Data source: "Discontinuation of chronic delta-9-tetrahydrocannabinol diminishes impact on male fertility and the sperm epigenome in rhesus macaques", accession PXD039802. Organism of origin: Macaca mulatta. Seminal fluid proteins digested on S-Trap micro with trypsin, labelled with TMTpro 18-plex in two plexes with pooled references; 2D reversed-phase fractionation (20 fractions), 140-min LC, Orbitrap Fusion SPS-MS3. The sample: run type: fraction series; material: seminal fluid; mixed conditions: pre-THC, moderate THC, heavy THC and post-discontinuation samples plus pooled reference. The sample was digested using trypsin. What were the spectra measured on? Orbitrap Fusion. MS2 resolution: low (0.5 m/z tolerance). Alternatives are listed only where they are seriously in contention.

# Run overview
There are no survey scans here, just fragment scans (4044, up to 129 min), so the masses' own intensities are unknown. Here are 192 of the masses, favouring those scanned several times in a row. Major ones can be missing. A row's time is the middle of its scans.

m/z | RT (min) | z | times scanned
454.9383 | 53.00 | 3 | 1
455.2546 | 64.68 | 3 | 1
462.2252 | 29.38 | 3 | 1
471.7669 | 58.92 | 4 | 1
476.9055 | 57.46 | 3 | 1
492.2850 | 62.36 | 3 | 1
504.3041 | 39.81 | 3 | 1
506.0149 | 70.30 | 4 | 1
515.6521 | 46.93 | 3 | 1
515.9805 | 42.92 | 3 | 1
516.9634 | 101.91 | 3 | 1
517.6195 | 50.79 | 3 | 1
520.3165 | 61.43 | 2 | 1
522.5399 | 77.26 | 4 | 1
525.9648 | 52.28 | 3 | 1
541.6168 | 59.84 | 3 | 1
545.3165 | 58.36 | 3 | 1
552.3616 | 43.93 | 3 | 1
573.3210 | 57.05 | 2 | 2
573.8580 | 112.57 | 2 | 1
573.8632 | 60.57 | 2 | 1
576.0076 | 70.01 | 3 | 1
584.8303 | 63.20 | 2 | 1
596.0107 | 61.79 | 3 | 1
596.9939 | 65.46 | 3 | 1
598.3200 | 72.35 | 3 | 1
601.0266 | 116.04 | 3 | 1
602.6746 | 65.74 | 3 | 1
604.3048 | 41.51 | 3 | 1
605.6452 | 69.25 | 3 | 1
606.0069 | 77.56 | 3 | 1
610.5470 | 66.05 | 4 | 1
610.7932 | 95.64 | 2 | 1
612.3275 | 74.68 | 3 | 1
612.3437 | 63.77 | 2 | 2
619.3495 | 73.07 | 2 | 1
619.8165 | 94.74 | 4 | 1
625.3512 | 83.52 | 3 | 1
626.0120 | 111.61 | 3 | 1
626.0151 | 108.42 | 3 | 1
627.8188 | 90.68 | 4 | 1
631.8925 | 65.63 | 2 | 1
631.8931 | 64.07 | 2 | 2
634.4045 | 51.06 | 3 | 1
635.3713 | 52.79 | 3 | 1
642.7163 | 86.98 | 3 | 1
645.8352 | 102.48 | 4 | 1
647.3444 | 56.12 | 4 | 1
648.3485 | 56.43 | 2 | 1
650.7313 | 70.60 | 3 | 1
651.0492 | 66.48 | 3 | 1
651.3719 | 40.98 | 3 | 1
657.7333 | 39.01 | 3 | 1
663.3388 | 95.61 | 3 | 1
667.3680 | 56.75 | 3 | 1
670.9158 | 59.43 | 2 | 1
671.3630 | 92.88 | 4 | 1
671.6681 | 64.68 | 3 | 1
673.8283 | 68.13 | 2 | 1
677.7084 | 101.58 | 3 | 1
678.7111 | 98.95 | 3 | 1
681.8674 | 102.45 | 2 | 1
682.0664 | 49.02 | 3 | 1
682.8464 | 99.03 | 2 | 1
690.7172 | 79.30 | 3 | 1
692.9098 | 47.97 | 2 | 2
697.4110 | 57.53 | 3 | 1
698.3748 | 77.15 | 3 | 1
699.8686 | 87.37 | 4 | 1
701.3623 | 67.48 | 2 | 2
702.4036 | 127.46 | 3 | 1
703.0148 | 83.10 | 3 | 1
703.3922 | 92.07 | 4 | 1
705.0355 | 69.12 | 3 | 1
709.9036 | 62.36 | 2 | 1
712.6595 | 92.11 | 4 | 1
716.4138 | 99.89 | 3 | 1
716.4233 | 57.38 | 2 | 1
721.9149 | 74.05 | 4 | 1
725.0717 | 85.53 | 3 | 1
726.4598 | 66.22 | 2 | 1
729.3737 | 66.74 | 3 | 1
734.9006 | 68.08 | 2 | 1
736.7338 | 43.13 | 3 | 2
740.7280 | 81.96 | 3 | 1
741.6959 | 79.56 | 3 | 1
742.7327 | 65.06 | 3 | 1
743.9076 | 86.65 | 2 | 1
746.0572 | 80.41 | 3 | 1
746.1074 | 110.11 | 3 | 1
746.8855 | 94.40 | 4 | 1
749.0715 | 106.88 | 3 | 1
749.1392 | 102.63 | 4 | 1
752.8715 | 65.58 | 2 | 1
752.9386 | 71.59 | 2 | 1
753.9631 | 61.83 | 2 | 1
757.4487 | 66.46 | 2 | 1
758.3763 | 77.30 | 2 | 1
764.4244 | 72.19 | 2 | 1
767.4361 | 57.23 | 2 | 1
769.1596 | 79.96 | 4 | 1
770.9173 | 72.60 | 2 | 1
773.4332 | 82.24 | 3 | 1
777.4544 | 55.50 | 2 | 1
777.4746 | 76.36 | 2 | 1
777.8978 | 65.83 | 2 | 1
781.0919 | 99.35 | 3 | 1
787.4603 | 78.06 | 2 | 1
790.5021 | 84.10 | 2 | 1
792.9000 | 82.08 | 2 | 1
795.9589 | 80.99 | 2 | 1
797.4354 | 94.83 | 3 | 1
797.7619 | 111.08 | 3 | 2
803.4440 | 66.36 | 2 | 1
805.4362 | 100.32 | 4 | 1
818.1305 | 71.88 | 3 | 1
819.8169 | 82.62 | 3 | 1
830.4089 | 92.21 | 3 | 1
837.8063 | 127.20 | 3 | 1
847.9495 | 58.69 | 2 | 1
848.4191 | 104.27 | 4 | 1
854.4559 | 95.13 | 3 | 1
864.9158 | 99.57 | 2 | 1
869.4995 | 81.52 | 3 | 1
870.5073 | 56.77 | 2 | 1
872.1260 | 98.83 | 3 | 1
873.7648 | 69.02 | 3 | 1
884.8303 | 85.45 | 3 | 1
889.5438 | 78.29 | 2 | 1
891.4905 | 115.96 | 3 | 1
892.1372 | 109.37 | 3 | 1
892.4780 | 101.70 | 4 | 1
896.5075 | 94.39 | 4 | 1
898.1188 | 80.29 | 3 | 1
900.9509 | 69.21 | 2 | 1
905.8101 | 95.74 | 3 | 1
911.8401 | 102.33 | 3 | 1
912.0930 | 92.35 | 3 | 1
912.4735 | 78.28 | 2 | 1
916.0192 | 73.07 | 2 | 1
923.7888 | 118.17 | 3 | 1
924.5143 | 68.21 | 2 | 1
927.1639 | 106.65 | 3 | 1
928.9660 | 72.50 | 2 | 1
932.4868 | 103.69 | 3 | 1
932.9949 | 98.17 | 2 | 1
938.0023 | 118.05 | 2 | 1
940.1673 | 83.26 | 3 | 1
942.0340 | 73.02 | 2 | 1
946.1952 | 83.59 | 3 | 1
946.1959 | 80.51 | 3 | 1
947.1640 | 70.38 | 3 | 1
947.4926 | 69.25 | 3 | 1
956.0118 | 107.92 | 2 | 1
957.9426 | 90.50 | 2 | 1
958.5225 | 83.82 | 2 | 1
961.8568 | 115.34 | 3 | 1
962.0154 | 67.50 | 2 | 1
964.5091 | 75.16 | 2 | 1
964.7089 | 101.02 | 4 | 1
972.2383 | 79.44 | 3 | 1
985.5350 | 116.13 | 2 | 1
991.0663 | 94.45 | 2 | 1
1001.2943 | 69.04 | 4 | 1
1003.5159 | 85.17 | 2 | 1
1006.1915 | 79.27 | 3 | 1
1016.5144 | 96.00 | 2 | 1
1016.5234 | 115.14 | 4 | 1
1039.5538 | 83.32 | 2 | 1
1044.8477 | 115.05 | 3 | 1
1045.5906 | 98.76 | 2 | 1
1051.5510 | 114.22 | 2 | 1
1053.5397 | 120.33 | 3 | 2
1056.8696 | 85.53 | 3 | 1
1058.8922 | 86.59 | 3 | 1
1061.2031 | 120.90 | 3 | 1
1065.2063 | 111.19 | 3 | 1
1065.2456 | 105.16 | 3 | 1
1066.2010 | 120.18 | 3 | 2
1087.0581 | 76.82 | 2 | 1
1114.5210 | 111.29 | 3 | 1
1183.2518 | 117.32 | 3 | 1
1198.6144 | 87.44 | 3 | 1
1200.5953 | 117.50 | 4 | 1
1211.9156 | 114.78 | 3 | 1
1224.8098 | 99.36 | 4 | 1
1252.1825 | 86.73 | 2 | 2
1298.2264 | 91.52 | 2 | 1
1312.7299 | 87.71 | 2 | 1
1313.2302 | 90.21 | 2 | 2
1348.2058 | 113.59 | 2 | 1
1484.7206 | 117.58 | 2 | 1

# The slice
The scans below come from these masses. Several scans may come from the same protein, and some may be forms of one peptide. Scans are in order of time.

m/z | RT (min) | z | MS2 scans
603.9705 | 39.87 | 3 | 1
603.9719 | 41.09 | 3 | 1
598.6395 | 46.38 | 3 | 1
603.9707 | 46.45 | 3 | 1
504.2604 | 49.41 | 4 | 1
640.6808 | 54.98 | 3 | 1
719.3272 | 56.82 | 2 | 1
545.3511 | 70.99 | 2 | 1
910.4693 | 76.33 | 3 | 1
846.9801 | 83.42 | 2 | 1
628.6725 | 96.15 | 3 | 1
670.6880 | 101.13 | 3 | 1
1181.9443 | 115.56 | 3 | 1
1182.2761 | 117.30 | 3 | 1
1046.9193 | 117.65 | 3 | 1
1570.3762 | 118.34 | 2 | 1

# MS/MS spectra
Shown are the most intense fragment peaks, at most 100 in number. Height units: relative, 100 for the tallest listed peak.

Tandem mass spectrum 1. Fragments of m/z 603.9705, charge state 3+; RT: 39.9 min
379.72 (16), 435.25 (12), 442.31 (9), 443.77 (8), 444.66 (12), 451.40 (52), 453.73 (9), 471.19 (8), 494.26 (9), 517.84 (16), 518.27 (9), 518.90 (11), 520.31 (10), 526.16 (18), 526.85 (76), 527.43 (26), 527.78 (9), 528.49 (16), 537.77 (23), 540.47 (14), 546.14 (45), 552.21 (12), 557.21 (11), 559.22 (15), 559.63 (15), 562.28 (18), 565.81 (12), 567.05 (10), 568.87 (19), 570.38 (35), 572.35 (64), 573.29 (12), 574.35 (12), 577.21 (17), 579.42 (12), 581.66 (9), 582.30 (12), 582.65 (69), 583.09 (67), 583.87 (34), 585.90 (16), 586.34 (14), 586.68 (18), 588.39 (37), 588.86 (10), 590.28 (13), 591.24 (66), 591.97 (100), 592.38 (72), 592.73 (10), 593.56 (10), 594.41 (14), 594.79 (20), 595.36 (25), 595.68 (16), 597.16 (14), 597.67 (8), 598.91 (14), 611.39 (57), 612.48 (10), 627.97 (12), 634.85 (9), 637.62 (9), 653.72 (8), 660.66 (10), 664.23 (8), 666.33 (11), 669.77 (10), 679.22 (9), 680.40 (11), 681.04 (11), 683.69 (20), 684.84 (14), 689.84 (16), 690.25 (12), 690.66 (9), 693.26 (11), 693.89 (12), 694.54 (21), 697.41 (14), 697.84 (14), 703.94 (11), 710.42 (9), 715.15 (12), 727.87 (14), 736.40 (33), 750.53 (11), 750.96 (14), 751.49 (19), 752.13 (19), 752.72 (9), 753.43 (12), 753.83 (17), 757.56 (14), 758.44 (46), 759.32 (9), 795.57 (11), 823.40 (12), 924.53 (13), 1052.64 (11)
Shortlist:
1. (tmtpro)-HMYSTQM(ox)C(cam)K(tmtpro), 0.99
Assignments: b(1) 442.31 | y(4) 2+ 443.77 | y(1) 451.40 | y(5) 2+ 494.26 | b(6) 2+ 526.85 | y(6) 2+ 537.77 | y(2) 611.39 | y(2) 13C 612.48 | b(8) 2+ 680.40 | b(3) 736.40 | y(3) 758.44 | y(3) 13C 759.32 | b(4) 823.40 | b(5) 924.53 | b(6) 1052.64

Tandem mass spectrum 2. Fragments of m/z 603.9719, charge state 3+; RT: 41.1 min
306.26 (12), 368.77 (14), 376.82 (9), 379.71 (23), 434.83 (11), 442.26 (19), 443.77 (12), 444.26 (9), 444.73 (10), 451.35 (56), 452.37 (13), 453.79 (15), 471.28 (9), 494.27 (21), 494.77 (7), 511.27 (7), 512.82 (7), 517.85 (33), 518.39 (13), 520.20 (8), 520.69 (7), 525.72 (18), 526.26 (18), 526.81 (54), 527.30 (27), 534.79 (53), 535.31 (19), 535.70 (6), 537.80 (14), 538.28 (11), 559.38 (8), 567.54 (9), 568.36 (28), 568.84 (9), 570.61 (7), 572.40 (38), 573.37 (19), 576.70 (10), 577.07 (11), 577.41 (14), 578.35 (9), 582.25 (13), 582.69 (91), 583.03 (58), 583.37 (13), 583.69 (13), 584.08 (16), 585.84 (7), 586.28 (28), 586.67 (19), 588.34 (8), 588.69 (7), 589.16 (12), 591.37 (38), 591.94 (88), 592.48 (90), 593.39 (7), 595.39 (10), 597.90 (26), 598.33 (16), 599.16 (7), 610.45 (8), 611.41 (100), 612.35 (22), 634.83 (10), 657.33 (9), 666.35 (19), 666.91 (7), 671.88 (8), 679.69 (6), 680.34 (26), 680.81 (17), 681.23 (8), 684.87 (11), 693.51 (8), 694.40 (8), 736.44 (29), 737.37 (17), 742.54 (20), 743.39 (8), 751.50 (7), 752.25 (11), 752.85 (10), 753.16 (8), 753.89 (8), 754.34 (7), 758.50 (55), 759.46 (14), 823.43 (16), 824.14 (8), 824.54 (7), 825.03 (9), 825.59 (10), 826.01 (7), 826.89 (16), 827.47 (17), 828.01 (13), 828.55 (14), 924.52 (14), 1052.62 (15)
The same precursor as scan 1. Recurring here: that scan's b(6) 2+, b(8) 2+, y(1), y(2), y(3), y(4) 2+, y(5) 2+ and y(6) 2+.
Shortlist:
1. (tmtpro)-HMYSTQM(ox)C(cam)K(tmtpro), 0.99
Assignments: b(3) 2+ 368.77 | b(1) 442.26 | y(4) 2+ 443.77 | y(1) 451.35 | y(1) 13C 452.37 | y(5) 2+ 494.27 | b(6)-H2O 2+ 517.85 | b(6) 2+ 526.81 | y(6) 2+ 537.80 | b(7)-H2O 2+ 591.37 | y(7)-H2O 2+ 610.45 | y(2) 611.41 | y(2) 13C 612.35 | b(8) 2+ 680.34 | y(8) 2+ 684.87 | b(3) 736.44 | b(3) 13C 737.37 | y(3) 758.50 | y(3) 13C 759.46 | b(4) 823.43 | b(5) 924.52 | b(6) 1052.62

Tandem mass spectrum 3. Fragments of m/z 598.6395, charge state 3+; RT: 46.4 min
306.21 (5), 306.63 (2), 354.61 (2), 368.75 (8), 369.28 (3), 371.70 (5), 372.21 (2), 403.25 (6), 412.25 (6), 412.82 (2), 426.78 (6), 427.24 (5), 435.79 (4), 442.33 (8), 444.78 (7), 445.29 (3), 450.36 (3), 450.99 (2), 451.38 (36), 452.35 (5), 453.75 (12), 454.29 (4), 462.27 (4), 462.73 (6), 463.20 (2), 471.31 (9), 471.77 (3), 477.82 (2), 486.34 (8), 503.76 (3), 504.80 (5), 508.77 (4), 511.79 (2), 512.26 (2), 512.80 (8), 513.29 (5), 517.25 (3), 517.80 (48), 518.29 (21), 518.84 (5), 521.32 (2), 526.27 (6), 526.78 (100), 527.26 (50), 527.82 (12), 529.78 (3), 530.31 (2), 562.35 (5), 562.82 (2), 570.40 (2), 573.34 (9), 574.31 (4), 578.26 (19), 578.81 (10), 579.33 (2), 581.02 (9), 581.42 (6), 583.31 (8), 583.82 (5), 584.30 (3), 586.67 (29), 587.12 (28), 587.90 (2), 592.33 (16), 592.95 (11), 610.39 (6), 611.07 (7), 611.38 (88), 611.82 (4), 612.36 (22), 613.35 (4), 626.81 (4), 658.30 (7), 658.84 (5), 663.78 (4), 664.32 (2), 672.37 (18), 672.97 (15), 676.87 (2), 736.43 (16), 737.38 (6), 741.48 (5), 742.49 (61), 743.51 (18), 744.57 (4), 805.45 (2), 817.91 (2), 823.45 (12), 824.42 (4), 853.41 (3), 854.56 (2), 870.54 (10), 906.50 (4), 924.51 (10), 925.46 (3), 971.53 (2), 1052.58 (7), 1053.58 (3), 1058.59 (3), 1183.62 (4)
Relative to scan 1, the neutral mass is about 15.99 Da lighter. Recurring here: scan 1's b(1), b(3), b(4), b(5), b(6), b(6) 2+, y(1) and y(2). Shifted by that mass, divided by the ion's charge: that scan's b(8) 2+ to 672.37, y(3) to 742.49, y(4) 2+ to 435.79, y(5) 2+ to 486.34, y(6) 2+ to 529.78.
Shortlist:
1. (tmtpro)-HMYSTQMC(cam)K(tmtpro), 0.99
Assignments: b(4) 2+ 412.25 | y(4) 2+ 435.79 | b(1) 442.33 | y(1) 451.38 | y(1) 13C 452.35 | b(5)-H2O 2+ 453.75 | y(5) 2+ 486.34 | b(6)-H2O 2+ 517.80 | b(6) 2+ 526.78 | y(6) 2+ 529.78 | b(2) 573.34 | b(2) 13C 574.31 | b(7)-H2O 2+ 583.31 | b(7) 2+ 592.33 | y(2) 611.38 | b(8) 2+ 672.37 | b(3) 736.43 | b(3) 13C 737.38 | y(3) 742.49 | y(3) 13C 743.51 | b(4) 823.45 | b(4) 13C 824.42 | y(4) 870.54 | b(5)-H2O 906.50 | b(5) 924.51 | b(5) 13C 925.46 | y(5) 971.53 | b(6) 1052.58 | b(6) 13C 1053.58 | y(6) 1058.59 | b(7) 1183.62

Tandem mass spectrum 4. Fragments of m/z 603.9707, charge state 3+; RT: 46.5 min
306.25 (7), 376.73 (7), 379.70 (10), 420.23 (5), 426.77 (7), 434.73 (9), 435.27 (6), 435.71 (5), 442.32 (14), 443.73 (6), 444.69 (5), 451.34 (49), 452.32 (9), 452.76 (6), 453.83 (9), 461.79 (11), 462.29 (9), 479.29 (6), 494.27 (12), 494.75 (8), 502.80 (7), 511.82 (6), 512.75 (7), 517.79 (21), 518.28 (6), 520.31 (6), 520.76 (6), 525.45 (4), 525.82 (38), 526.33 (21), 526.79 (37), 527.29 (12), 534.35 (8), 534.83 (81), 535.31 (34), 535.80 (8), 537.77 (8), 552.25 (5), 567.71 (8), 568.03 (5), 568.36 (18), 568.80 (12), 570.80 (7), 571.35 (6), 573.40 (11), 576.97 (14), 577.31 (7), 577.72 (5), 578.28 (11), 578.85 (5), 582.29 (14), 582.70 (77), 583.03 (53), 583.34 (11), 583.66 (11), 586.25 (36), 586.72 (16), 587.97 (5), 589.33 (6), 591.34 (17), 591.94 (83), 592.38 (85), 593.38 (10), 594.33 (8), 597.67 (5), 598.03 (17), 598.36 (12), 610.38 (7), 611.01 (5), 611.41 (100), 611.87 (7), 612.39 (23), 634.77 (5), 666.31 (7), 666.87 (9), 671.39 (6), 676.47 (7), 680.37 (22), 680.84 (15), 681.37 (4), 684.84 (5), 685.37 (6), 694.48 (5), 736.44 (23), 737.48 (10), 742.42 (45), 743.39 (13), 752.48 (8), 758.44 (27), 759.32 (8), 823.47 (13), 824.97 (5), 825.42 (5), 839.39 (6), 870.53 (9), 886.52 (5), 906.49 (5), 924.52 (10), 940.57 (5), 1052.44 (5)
The same precursor as scan 1, but 7 min later. Shared peaks include scan 1's b(5), b(8) 2+, y(1), y(2), y(3), y(4) 2+, y(5) 2+ and y(6) 2+.
Shortlist:
1. (tmtpro)-HMYSTQM(ox)C(cam)K(tmtpro), 0.95
Assignments: y(3) 2+ 379.70 | b(1) 442.32 | y(4) 2+ 443.73 | y(1) 451.34 | y(1) 13C 452.32 | b(5)-H2O 2+ 453.83 | y(5) 2+ 494.27 | b(6)-H2O 2+ 517.79 | y(6) 2+ 537.77 | b(2) 573.40 | b(7)-H2O 2+ 591.34 | precursor-H2O 3+ 598.03 | y(2) 611.41 | b(8) 2+ 680.37 | y(8) 2+ 684.84 | b(3) 736.44 | b(3) 13C 737.48 | y(3) 758.44 | y(3) 13C 759.32 | b(4) 823.47 | y(4) 886.52 | b(5)-H2O 906.49 | b(5) 924.52

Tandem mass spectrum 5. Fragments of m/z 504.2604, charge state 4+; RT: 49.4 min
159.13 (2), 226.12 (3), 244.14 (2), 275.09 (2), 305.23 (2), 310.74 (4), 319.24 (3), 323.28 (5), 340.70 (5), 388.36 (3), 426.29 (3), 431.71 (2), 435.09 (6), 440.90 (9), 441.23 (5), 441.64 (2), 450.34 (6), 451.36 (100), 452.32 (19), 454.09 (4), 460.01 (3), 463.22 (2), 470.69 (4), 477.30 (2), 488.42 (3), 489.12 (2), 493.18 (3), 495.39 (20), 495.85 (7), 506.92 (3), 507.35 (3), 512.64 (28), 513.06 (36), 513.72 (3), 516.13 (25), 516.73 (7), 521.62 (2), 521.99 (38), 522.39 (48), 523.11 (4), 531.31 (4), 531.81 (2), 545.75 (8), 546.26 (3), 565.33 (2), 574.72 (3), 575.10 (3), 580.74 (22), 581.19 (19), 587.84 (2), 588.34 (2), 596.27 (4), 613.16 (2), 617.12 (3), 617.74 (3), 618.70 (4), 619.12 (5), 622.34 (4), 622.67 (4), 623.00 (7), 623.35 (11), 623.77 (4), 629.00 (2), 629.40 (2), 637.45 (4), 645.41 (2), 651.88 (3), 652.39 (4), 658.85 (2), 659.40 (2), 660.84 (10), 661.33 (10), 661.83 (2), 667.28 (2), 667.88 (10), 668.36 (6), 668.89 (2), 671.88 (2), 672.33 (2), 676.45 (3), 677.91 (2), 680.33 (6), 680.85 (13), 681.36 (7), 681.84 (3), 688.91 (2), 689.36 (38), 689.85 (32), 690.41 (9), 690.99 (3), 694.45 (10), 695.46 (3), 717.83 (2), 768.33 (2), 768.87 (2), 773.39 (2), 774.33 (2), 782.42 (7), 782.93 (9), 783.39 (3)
Shortlist:
1. (tmtpro)-C(cam)NTC(cam)IHTEGWK(tmtpro), 0.99
Assignments: immonium W 159.13 | y(1) 451.36 | y(1) 13C 452.32 | y(6)-H2O 2+ 522.39 | y(2) 637.45 | b(8) 2+ 660.84 | y(8) 2+ 667.88 | b(9) 2+ 689.36 | y(3) 694.45 | y(3) 13C 695.46

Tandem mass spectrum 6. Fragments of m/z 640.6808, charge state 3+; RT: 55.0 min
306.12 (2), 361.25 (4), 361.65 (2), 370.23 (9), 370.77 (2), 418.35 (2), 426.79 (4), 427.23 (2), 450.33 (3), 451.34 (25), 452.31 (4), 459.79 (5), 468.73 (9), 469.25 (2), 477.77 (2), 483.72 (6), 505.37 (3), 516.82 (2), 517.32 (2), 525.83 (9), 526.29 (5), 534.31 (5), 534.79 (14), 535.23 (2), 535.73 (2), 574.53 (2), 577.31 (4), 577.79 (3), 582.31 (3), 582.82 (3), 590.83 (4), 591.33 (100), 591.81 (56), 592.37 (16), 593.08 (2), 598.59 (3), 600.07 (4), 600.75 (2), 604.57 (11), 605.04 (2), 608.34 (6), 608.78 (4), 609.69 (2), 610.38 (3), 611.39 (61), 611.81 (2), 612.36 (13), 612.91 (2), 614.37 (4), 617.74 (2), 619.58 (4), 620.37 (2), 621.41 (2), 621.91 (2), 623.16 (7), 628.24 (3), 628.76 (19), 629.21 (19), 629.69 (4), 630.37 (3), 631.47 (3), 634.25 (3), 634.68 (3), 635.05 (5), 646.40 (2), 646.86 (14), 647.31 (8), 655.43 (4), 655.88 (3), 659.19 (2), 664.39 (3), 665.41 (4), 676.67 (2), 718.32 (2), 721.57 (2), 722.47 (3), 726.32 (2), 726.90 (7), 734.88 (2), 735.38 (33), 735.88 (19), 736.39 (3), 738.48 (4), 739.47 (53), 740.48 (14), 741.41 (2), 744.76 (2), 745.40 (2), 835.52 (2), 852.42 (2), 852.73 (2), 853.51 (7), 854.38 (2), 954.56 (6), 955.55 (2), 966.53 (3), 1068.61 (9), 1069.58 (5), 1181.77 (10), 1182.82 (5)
Shortlist:
1. (tmtpro)-SIC(cam)STTNIQC(cam)K(tmtpro), 0.99
Assignments: y(3) 2+ 370.23 | y(1) 451.34 | y(1) 13C 452.31 | b(6)-H2O 2+ 468.73 | b(2) 505.37 | y(6) 2+ 534.31 | b(8) 2+ 591.33 | y(2) 611.39 | y(8) 2+ 628.76 | b(3)-H2O 647.31 | b(9) 2+ 655.43 | b(3) 665.41 | y(3)-NH3 722.47 | b(10) 2+ 735.38 | y(3) 739.47 | y(3) 13C 740.48 | b(5) 853.51 | b(5) 13C 854.38 | b(6) 954.56 | b(6) 13C 955.55 | y(5) 966.53 | b(7) 1068.61 | b(7) 13C 1069.58 | b(8) 1181.77 | b(8) 13C 1182.82

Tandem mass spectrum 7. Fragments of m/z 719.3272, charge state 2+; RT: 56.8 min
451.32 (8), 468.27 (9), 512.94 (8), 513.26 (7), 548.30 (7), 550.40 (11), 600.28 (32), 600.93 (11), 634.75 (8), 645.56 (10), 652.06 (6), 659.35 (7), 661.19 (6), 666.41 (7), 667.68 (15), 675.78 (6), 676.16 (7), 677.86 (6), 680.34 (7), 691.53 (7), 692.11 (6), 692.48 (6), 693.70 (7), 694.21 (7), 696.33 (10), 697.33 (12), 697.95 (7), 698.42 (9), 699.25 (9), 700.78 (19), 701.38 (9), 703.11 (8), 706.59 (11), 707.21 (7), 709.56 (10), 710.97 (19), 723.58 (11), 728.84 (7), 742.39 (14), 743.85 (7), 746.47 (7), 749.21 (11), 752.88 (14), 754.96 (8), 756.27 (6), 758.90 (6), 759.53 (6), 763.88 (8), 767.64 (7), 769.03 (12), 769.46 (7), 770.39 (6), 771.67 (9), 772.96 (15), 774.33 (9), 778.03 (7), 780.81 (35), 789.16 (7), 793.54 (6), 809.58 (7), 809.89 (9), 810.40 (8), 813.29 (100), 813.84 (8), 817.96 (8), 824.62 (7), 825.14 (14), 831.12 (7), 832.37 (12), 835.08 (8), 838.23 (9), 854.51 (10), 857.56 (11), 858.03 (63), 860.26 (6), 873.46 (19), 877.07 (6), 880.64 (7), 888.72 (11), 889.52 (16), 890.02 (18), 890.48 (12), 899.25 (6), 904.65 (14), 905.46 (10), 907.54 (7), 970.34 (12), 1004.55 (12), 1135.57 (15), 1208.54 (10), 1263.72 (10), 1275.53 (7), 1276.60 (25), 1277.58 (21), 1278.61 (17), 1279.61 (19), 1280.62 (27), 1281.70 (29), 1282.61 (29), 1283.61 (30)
Shortlist:
1. (tmtpro)-YC(cam)NMMMQR, 0.90
Assignments: b(1) 468.27 | y(4)-NH3 548.30 | a(2) 600.28 | y(5) 696.33 | b(3) 742.39 | y(6) 810.40 | b(4) 873.46 | y(7) 970.34 | b(5) 1004.55 | b(6) 1135.57 | b(7) 1263.72

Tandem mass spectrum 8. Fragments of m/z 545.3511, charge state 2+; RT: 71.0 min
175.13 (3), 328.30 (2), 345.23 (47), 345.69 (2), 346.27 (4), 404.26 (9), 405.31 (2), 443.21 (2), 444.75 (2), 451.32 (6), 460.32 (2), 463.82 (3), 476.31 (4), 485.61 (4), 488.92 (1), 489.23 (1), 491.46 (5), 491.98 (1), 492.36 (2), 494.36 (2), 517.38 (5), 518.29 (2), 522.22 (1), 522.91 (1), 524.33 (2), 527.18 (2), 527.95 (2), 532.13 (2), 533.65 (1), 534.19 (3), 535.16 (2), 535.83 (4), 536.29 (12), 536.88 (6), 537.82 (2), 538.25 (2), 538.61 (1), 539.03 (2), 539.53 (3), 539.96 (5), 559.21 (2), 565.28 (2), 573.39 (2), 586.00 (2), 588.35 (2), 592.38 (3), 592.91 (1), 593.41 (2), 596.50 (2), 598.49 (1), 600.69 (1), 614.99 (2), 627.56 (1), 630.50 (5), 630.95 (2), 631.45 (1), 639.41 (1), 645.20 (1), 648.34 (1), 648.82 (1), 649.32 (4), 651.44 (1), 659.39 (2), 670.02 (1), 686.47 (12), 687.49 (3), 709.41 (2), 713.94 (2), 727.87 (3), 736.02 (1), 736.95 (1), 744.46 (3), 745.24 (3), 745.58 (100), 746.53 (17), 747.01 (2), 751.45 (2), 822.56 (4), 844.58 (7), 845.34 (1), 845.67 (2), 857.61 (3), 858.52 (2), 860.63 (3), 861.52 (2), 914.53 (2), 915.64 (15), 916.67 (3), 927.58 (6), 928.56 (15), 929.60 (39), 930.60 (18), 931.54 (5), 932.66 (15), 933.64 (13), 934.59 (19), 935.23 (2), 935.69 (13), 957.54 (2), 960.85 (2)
Shortlist:
1. (tmtpro)-VLLDVAR, 0.99
Assignments: y(1) 175.13 | y(3) 345.23 | b(1) 404.26 | b(1) 13C 405.31 | b(2) 517.38 | b(2) 13C 518.29 | precursor-H2O 2+ 536.29 | y(5) 573.39 | b(3) 630.50 | y(6) 686.47 | y(6) 13C 687.49 | b(4) 745.58 | b(4) 13C 746.53 | b(5) 844.58 | b(6) 915.64 | b(6) 13C 916.67

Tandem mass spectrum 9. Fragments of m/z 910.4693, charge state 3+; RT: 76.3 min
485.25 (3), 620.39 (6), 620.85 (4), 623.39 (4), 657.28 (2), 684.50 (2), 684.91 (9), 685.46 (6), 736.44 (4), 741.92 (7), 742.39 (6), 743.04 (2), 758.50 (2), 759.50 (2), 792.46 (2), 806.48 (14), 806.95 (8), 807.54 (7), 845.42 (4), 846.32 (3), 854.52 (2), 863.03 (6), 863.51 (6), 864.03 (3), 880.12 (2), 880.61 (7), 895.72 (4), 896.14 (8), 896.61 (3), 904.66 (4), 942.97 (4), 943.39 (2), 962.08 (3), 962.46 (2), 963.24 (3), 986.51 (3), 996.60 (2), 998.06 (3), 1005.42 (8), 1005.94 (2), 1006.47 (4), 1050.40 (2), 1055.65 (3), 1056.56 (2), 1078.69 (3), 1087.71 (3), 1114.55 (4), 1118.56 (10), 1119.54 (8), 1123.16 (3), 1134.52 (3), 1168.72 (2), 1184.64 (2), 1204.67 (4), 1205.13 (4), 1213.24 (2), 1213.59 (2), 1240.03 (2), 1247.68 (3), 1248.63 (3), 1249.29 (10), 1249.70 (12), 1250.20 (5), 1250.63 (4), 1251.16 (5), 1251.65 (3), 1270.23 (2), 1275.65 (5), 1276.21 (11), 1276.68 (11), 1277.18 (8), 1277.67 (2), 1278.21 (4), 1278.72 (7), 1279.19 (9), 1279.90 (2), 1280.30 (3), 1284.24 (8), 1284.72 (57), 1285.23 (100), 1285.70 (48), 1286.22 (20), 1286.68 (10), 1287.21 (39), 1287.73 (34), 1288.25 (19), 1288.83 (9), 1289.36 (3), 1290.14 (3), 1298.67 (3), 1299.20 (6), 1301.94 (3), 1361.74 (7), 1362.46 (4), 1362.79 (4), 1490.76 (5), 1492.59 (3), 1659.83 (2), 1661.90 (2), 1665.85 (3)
Shortlist:
1. (tmtpro)-GTC(cam)IAK(tmtpro)ENELC(cam)STTAYFR, 0.90
Assignments: y(3) 485.25 | b(3) 623.39 | y(5) 657.28 | b(7) 2+ 684.91 | b(4) 736.44 | y(6) 758.50 | b(9) 2+ 806.48 | y(7) 845.42 | y(7) 13C 846.32 | b(10) 2+ 863.03 | y(13) 2+ 962.08 | y(8) 1005.42 | b(14) 2+ 1087.71 | y(9) 1118.56 | y(9) 13C 1119.54 | b(15) 2+ 1123.16 | y(17) 2+ 1184.64 | b(16) 2+ 1204.67 | y(10) 1247.68 | y(10) 13C 1248.63 | y(11) 1361.74 | y(12) 1490.76

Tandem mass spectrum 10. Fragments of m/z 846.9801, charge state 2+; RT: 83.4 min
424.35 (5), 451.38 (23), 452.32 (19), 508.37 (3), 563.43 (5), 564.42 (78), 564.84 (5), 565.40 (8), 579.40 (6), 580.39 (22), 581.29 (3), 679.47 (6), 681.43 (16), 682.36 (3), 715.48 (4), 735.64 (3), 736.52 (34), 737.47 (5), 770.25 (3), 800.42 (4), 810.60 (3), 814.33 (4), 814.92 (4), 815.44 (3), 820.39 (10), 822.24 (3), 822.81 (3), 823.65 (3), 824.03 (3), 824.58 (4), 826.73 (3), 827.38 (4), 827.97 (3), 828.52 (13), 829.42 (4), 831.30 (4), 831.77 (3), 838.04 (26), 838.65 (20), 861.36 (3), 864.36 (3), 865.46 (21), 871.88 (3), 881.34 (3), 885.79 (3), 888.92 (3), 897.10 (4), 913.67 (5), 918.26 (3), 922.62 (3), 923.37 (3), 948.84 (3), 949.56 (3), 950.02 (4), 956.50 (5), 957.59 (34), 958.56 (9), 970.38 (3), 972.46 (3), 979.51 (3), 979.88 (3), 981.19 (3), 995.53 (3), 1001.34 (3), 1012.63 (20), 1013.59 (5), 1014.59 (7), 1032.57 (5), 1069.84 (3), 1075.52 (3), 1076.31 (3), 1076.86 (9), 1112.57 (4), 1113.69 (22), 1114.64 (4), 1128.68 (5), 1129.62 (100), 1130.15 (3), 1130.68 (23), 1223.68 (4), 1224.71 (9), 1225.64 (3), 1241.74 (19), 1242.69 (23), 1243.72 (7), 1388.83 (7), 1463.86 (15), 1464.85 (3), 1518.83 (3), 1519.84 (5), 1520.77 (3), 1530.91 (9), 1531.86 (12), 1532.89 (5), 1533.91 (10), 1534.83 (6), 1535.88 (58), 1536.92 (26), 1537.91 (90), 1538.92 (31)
Shortlist:
1. (tmtpro)-FQTFEGDLK(tmtpro), 0.99
Assignments: a(1) 424.35 | y(1) 451.38 | b(1) 452.32 | b(2)-NH3 563.43 | y(2) 564.42 | b(2) 580.39 | b(2) 13C 581.29 | y(3) 679.47 | b(3) 681.43 | b(3) 13C 682.36 | y(4) 736.52 | y(4) 13C 737.47 | b(4)-H2O 810.60 | b(4) 828.52 | b(4) 13C 829.42 | precursor-H2O 2+ 838.04 | y(5) 865.46 | b(5) 957.59 | b(5) 13C 958.56 | y(6) 1012.63 | y(6) 13C 1013.59 | b(6) 1014.59 | b(7)-NH3 1112.57 | y(7) 1113.69 | y(7) 13C 1114.64 | b(7) 1129.62 | y(8)-H2O 1223.68 | b(8)-H2O or y(8)-NH3 1224.71 | y(8) 1241.74 | b(8) 1242.69 | b(8) 13C 1243.72

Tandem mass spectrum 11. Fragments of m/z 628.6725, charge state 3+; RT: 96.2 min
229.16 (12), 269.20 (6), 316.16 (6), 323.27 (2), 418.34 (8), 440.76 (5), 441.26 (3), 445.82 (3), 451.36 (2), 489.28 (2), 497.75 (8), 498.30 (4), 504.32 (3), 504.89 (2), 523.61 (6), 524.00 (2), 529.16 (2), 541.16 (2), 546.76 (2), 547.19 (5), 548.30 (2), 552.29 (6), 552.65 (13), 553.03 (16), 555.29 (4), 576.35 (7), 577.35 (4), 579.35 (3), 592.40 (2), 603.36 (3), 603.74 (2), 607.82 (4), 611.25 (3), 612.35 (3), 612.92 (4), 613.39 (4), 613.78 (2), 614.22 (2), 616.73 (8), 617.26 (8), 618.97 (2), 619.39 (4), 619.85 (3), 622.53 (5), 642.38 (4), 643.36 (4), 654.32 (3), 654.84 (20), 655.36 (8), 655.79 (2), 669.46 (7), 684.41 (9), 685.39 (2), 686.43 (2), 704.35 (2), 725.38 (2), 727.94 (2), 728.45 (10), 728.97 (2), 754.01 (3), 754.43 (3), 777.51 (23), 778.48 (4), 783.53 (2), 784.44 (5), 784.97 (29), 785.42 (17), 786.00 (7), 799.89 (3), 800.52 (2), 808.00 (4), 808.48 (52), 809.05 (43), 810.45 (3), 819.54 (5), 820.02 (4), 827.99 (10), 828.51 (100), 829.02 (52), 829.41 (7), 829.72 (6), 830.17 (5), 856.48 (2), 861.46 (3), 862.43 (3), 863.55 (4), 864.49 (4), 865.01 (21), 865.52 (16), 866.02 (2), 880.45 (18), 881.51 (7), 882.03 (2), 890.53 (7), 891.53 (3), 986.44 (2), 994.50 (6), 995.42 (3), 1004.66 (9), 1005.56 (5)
Shortlist:
1. (tmtpro)-LPDFINPVHYDLH, 0.99
Assignments: y(2) 269.20 | b(1) 418.34 | y(8) 2+ 497.75 | y(5) 684.41 | b(4) 777.51 | b(4) 13C 778.48 | b(11) 2+ 808.48 | b(12) 2+ 865.01 | y(7) 880.45 | y(7) 13C 881.51 | b(5) 890.53 | b(5) 13C 891.53 | y(8) 994.50 | y(8) 13C 995.42 | b(6) 1004.66 | b(6) 13C 1005.56

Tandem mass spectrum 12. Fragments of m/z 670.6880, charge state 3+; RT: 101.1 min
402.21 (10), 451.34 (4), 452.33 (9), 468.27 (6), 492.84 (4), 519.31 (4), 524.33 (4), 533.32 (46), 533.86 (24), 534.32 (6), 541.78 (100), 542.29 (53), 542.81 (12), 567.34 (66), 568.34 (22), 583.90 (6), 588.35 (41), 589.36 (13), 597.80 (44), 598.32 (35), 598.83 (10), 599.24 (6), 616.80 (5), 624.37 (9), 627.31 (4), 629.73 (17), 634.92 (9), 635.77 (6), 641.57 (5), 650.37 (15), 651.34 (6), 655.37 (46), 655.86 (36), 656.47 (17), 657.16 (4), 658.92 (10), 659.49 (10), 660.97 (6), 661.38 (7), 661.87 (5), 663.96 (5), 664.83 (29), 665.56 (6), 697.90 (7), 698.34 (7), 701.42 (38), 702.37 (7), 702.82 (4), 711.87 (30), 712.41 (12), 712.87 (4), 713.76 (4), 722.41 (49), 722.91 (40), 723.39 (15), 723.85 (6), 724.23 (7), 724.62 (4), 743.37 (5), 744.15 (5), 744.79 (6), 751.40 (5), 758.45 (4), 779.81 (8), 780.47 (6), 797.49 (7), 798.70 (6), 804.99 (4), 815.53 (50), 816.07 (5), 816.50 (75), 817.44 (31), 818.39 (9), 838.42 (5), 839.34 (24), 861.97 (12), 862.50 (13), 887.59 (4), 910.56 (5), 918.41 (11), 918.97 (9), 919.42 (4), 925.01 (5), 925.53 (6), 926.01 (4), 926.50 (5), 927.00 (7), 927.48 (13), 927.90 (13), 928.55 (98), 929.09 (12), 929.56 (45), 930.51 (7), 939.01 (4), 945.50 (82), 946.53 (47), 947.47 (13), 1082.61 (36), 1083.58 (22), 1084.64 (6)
Shortlist:
1. (tmtpro)-FN(deam)TFIHEDIWNIR, 0.99
Assignments: y(3) 402.21 | b(1) 452.33 | b(6) 2+ 533.32 | y(8) 2+ 541.78 | b(2) 567.34 | b(2) 13C 568.34 | y(4) 588.35 | y(4) 13C 589.36 | b(7) 2+ 597.80 | b(3)-H2O 650.37 | b(8) 2+ 655.37 | precursor-H2O 3+ 664.83 | y(5) 701.42 | y(5) 13C 702.37 | b(9) 2+ 711.87 | y(11) 2+ 722.41 | b(4)-H2O 797.49 | b(4) 815.53 | y(6) 816.50 | y(6) 13C 817.44 | b(11) 2+ 861.97 | b(5)-H2O 910.56 | b(12) 2+ 918.41 | y(7)-H2O 927.48 | b(5) 928.55 | y(7) 945.50 | y(7) 13C 946.53 | y(8) 1082.61 | y(8) 13C 1083.58

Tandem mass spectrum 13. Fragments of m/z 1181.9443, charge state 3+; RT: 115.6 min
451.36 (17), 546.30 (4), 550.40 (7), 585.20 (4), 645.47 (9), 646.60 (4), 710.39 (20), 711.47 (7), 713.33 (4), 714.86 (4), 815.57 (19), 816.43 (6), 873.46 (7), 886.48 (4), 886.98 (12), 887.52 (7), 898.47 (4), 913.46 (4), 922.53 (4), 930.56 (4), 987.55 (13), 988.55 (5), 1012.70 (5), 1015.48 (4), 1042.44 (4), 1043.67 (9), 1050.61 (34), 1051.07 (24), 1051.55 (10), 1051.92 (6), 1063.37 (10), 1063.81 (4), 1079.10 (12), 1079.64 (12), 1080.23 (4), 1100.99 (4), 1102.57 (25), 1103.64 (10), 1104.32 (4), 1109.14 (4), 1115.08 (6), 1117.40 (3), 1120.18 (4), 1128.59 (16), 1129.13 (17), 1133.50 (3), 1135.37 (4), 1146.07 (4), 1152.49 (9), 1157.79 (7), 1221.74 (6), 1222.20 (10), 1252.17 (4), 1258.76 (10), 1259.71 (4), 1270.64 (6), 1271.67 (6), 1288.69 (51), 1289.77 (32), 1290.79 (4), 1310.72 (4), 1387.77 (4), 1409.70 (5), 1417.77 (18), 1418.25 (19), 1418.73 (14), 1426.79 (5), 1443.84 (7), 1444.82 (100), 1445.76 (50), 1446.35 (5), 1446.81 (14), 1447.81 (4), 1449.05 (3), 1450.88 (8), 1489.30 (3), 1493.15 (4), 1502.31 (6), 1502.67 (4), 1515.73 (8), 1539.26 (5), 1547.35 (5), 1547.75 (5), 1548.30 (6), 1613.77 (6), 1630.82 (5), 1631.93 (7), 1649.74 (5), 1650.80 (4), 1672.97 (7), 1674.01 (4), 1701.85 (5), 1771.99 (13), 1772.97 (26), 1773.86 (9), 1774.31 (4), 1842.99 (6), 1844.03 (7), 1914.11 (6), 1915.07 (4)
Shortlist:
1. (tmtpro)-QLVGIDLNTGEPMVAADAGVWDNYC(cam)VK(tmtpro), 0.98
Assignments: y(1) 451.36 | b(2) 546.30 | y(2) 550.40 | b(3) 645.47 | b(3) 13C 646.60 | y(3) 710.39 | y(3) 13C 711.47 | b(5) 815.57 | b(5) 13C 816.43 | y(4) 873.46 | b(14) 2+ 886.48 | b(6) 930.56 | y(5) 987.55 | y(5) 13C 988.55 | b(7) 1043.67 | y(16) 2+ or b(18) 2+ 1050.61 | b(19) 2+ 1079.10 | y(6) 1102.57 | y(6) 13C 1103.64 | y(17) 2+ 1115.08 | b(20) 2+ 1128.59 | b(8) 1157.79 | b(21) 2+ 1221.74 | b(9) 1258.76 | b(9) 13C 1259.71 | y(7)-NH3 1271.67 | y(7) 1288.69 | y(7) 13C 1289.77 | y(8) 1387.77 | b(24) 2+ 1417.77 | b(11) or y(9) 1444.82 | y(10) 1515.73 | y(11)-NH3 1613.77 | y(11) 1630.82 | b(13) 1672.97 | b(13) 13C 1674.01 | y(12) 1701.85 | b(14) 1771.99 | y(13) 1772.97 | y(13) 13C 1773.86 | b(15) 1842.99 | b(15) 13C 1844.03 | b(16) 1914.11 | b(16) 13C 1915.07

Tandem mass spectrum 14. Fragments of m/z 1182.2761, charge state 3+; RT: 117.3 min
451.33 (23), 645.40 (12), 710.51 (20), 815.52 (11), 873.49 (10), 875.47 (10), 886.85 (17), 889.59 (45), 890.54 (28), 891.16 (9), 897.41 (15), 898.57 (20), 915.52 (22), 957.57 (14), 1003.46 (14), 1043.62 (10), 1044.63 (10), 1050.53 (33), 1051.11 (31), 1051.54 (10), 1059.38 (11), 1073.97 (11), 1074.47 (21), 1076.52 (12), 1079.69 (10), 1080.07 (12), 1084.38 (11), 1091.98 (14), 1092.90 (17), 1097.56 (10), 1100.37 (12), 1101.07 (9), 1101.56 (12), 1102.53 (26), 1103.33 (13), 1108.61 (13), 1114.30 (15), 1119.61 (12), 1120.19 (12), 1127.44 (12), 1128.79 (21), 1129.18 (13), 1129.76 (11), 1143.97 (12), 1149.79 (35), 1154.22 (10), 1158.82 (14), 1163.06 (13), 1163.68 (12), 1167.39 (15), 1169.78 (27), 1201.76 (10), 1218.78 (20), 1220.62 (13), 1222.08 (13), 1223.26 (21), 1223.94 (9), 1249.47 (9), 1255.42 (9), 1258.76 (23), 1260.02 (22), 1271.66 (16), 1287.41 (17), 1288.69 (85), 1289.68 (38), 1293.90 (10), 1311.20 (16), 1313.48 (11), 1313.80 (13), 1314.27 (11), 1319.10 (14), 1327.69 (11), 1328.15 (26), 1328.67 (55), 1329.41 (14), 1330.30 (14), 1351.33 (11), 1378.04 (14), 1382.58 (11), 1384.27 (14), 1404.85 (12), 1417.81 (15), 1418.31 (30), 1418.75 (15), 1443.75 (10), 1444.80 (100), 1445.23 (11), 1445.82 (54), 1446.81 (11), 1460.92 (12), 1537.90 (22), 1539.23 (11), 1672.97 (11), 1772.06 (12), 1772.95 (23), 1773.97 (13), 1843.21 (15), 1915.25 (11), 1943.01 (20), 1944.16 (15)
Relative to scan 13, the neutral mass is about 1.00 Da heavier. The peaks in common include scan 13's b(5), b(7), b(21) 2+, y(1), y(3), y(4), y(6) and y(7).
Shortlist:
1. (tmtpro)-QLVGIDLN(deam)TGEPMVAADAGVWDNYC(cam)VK(tmtpro), 0.70
2. (tmtpro)-QLVGIDLNTGEPMVAADAGVWDN(deam)YC(cam)VK(tmtpro), 0.10
3. other, 0.20
Assignments, taking the likeliest candidate: y(1) 451.33 | b(3) 645.40 | y(3) 710.51 | b(5) 815.52 | y(4) 873.49 | b(7) 1043.62 | y(16) 2+ 1050.53 | b(19) 2+ 1079.69 | y(6) 1102.53 | y(6) 13C 1103.33 | b(20)-H2O 2+ 1120.19 | b(20) 2+ 1129.18 | b(8) 1158.82 | b(21) 2+ 1222.08 | y(7)-NH3 1271.66 | y(7) 1288.69 | y(7) 13C 1289.68 | b(23)-H2O 2+ 1327.69 | a(11) 1417.81 | b(24) 2+ 1418.31 | y(9) 1444.80 | y(13) or b(14) 1772.95

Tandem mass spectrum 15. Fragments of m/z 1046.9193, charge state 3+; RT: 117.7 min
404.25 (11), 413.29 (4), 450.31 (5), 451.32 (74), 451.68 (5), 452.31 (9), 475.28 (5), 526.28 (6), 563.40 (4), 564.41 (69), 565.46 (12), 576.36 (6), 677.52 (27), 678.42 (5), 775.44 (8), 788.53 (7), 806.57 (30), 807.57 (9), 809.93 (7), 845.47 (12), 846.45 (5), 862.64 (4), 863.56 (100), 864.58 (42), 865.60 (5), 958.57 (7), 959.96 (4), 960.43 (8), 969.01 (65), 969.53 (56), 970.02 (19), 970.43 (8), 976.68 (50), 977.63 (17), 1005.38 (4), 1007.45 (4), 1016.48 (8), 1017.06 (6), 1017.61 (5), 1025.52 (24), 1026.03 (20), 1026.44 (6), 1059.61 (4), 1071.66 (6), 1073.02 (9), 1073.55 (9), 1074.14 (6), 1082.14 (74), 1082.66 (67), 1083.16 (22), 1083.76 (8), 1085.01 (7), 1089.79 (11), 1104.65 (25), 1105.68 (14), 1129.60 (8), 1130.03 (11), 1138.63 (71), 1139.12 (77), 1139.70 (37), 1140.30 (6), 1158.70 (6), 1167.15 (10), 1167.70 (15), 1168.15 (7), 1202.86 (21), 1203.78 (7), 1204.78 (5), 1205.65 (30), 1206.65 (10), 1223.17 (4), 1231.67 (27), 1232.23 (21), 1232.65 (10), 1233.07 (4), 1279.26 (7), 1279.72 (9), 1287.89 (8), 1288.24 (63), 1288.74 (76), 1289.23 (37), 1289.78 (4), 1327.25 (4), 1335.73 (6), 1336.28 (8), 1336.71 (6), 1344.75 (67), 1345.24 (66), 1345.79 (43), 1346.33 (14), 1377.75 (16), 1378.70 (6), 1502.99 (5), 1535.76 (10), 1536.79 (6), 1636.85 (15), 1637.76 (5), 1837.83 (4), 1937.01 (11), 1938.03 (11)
Shortlist:
1. (tmtpro)-VATAQDDVTGDGTTSNVLIIGELLK(tmtpro), 0.99
Assignments: b(1) 404.25 | y(1) 451.32 | b(2) 475.28 | y(2) 564.41 | y(2) 13C 565.46 | b(3) 576.36 | y(3) 677.52 | y(3) 13C 678.42 | b(5) 775.44 | y(4)-H2O 788.53 | y(4) 806.57 | y(4) 13C 807.57 | b(14)-H2O 2+ 809.93 | y(5)-H2O 845.47 | y(5)-H2O 13C 846.45 | y(5) 863.56 | y(5) 13C 864.58 | b(17)-H2O 2+ 959.96 | b(17) 2+ 969.01 | y(6) 976.68 | y(6) 13C 977.63 | b(18) 2+ 1025.52 | y(7)-H2O 1071.66 | b(19)-H2O 2+ 1073.02 | b(19) 2+ 1082.14 | y(7) 1089.79 | b(8) 1104.65 | b(8) 13C 1105.68 | b(20)-H2O 2+ 1129.60 | b(20) 2+ 1138.63 | b(21) 2+ 1167.15 | y(8) 1202.86 | y(8) 13C 1203.78 | b(9) 1205.65 | b(9) 13C 1206.65 | b(22) 2+ 1231.67 | b(23)-H2O 2+ 1279.26 | b(23) 2+ 1288.24 | b(24)-H2O 2+ 1335.73 | b(24) 2+ 1344.75 | b(11) 1377.75 | b(11) 13C 1378.70 | y(11) 1502.99 | b(13) 1535.76 | b(13) 13C 1536.79 | b(14) 1636.85 | b(14) 13C 1637.76 | b(16) 1837.83 | b(17) 1937.01 | b(17) 13C 1938.03

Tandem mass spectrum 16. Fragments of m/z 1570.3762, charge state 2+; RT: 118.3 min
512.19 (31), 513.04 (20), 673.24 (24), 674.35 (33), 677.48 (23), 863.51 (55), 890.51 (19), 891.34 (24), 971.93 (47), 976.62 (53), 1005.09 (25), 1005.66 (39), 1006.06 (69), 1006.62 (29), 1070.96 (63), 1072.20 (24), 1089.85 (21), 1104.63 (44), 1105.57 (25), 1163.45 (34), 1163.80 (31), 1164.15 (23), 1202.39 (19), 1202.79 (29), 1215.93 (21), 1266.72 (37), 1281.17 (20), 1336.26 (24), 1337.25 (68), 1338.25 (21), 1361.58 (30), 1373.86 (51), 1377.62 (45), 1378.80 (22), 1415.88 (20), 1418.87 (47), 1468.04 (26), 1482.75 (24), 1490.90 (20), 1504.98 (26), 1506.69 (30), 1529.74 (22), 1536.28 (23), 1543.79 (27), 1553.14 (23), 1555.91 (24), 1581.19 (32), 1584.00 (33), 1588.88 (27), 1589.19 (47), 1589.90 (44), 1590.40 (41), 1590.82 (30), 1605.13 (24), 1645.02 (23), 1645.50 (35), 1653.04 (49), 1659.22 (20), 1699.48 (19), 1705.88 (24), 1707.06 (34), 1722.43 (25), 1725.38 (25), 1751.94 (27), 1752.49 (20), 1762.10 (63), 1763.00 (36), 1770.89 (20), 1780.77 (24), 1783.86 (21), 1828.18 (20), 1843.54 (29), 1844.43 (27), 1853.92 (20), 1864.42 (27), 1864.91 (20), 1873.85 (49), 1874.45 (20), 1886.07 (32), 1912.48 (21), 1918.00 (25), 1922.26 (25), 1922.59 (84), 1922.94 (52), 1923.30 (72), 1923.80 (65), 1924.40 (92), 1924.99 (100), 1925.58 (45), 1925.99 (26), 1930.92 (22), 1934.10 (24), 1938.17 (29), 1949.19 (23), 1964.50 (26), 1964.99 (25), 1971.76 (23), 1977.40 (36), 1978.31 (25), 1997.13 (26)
Shortlist:
1. (tmtpro)-VATAQDDVTGDGTTSNVLIIGELLK(tmtpro) picked at isotope +1, 0.85
2. other, 0.15
Assignments: y(3) 677.48 | y(5) 863.51 | b(6) 890.51 | y(6) 976.62 | b(7) 1005.66 | y(7) 1089.85 | b(8) 1104.63 | b(8) 13C 1105.57 | y(8) 1202.79 | b(11) 1377.62 | b(11) 13C 1378.80 | y(10) 1415.88 | b(15)-H2O 1705.88 | y(14) 1762.10 | y(14) 13C 1763.00 | y(16) 1934.10

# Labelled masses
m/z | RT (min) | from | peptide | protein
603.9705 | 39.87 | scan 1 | (tmtpro)-HMYSTQM(ox)C(cam)K(tmtpro) | PATE4
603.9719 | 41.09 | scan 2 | (tmtpro)-HMYSTQM(ox)C(cam)K(tmtpro) | PATE4
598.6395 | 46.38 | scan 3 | (tmtpro)-HMYSTQMC(cam)K(tmtpro) | PATE4
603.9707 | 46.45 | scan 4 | (tmtpro)-HMYSTQM(ox)C(cam)K(tmtpro) | PATE4
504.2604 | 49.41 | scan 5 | (tmtpro)-C(cam)NTC(cam)IHTEGWK(tmtpro) | PATE4
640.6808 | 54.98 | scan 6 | (tmtpro)-SIC(cam)STTNIQC(cam)K(tmtpro) | RAB1
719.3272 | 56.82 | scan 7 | (tmtpro)-YC(cam)NMMMQR | RAB1
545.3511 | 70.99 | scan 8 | (tmtpro)-VLLDVAR | CCT6B
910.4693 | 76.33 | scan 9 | (tmtpro)-GTC(cam)IAK(tmtpro)ENELC(cam)STTAYFR | PATE4
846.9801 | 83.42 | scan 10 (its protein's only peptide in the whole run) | (tmtpro)-FQTFEGDLK(tmtpro) | MMP9 (rests on one peptide)
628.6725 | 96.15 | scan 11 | (tmtpro)-LPDFINPVHYDLH | ENPEP
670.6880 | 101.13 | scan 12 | (tmtpro)-FN(deam)TFIHEDIWNIR | RAB1
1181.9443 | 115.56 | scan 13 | (tmtpro)-QLVGIDLNTGEPMVAADAGVWDNYC(cam)VK(tmtpro) | CCT6B
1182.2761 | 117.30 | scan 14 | (tmtpro)-QLVGIDLN(deam)TGEPMVAADAGVWDNYC(cam)VK(tmtpro) (uncertain) | CCT6B
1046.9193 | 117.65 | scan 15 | (tmtpro)-VATAQDDVTGDGTTSNVLIIGELLK(tmtpro) | CCT6B
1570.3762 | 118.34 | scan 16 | (tmtpro)-VATAQDDVTGDGTTSNVLIIGELLK(tmtpro) picked at isotope +1 | CCT6B

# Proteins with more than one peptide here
- Scans 1, 2, 3, 4, 5 and 9: 3 peptides of Prostate and testis expressed 4 (PATE4, G7NCX6). These scans cover residues 25-35, 41-58 and 62-70 of its 98 residues.
- Scans 6, 7 and 12: 3 peptides of Ribonuclease 4 (RAB1, W0UVA6). These scans cover residues 52-59 and 70-93 of its 147 residues.
- Scans 8, 13, 14, 15 and 16: 3 peptides of Chaperonin containing TCP1 subunit 6B (CCT6B, A0A1D5QC11). These scans cover residues 80-104, 147-153 and 475-501 of its 531 residues.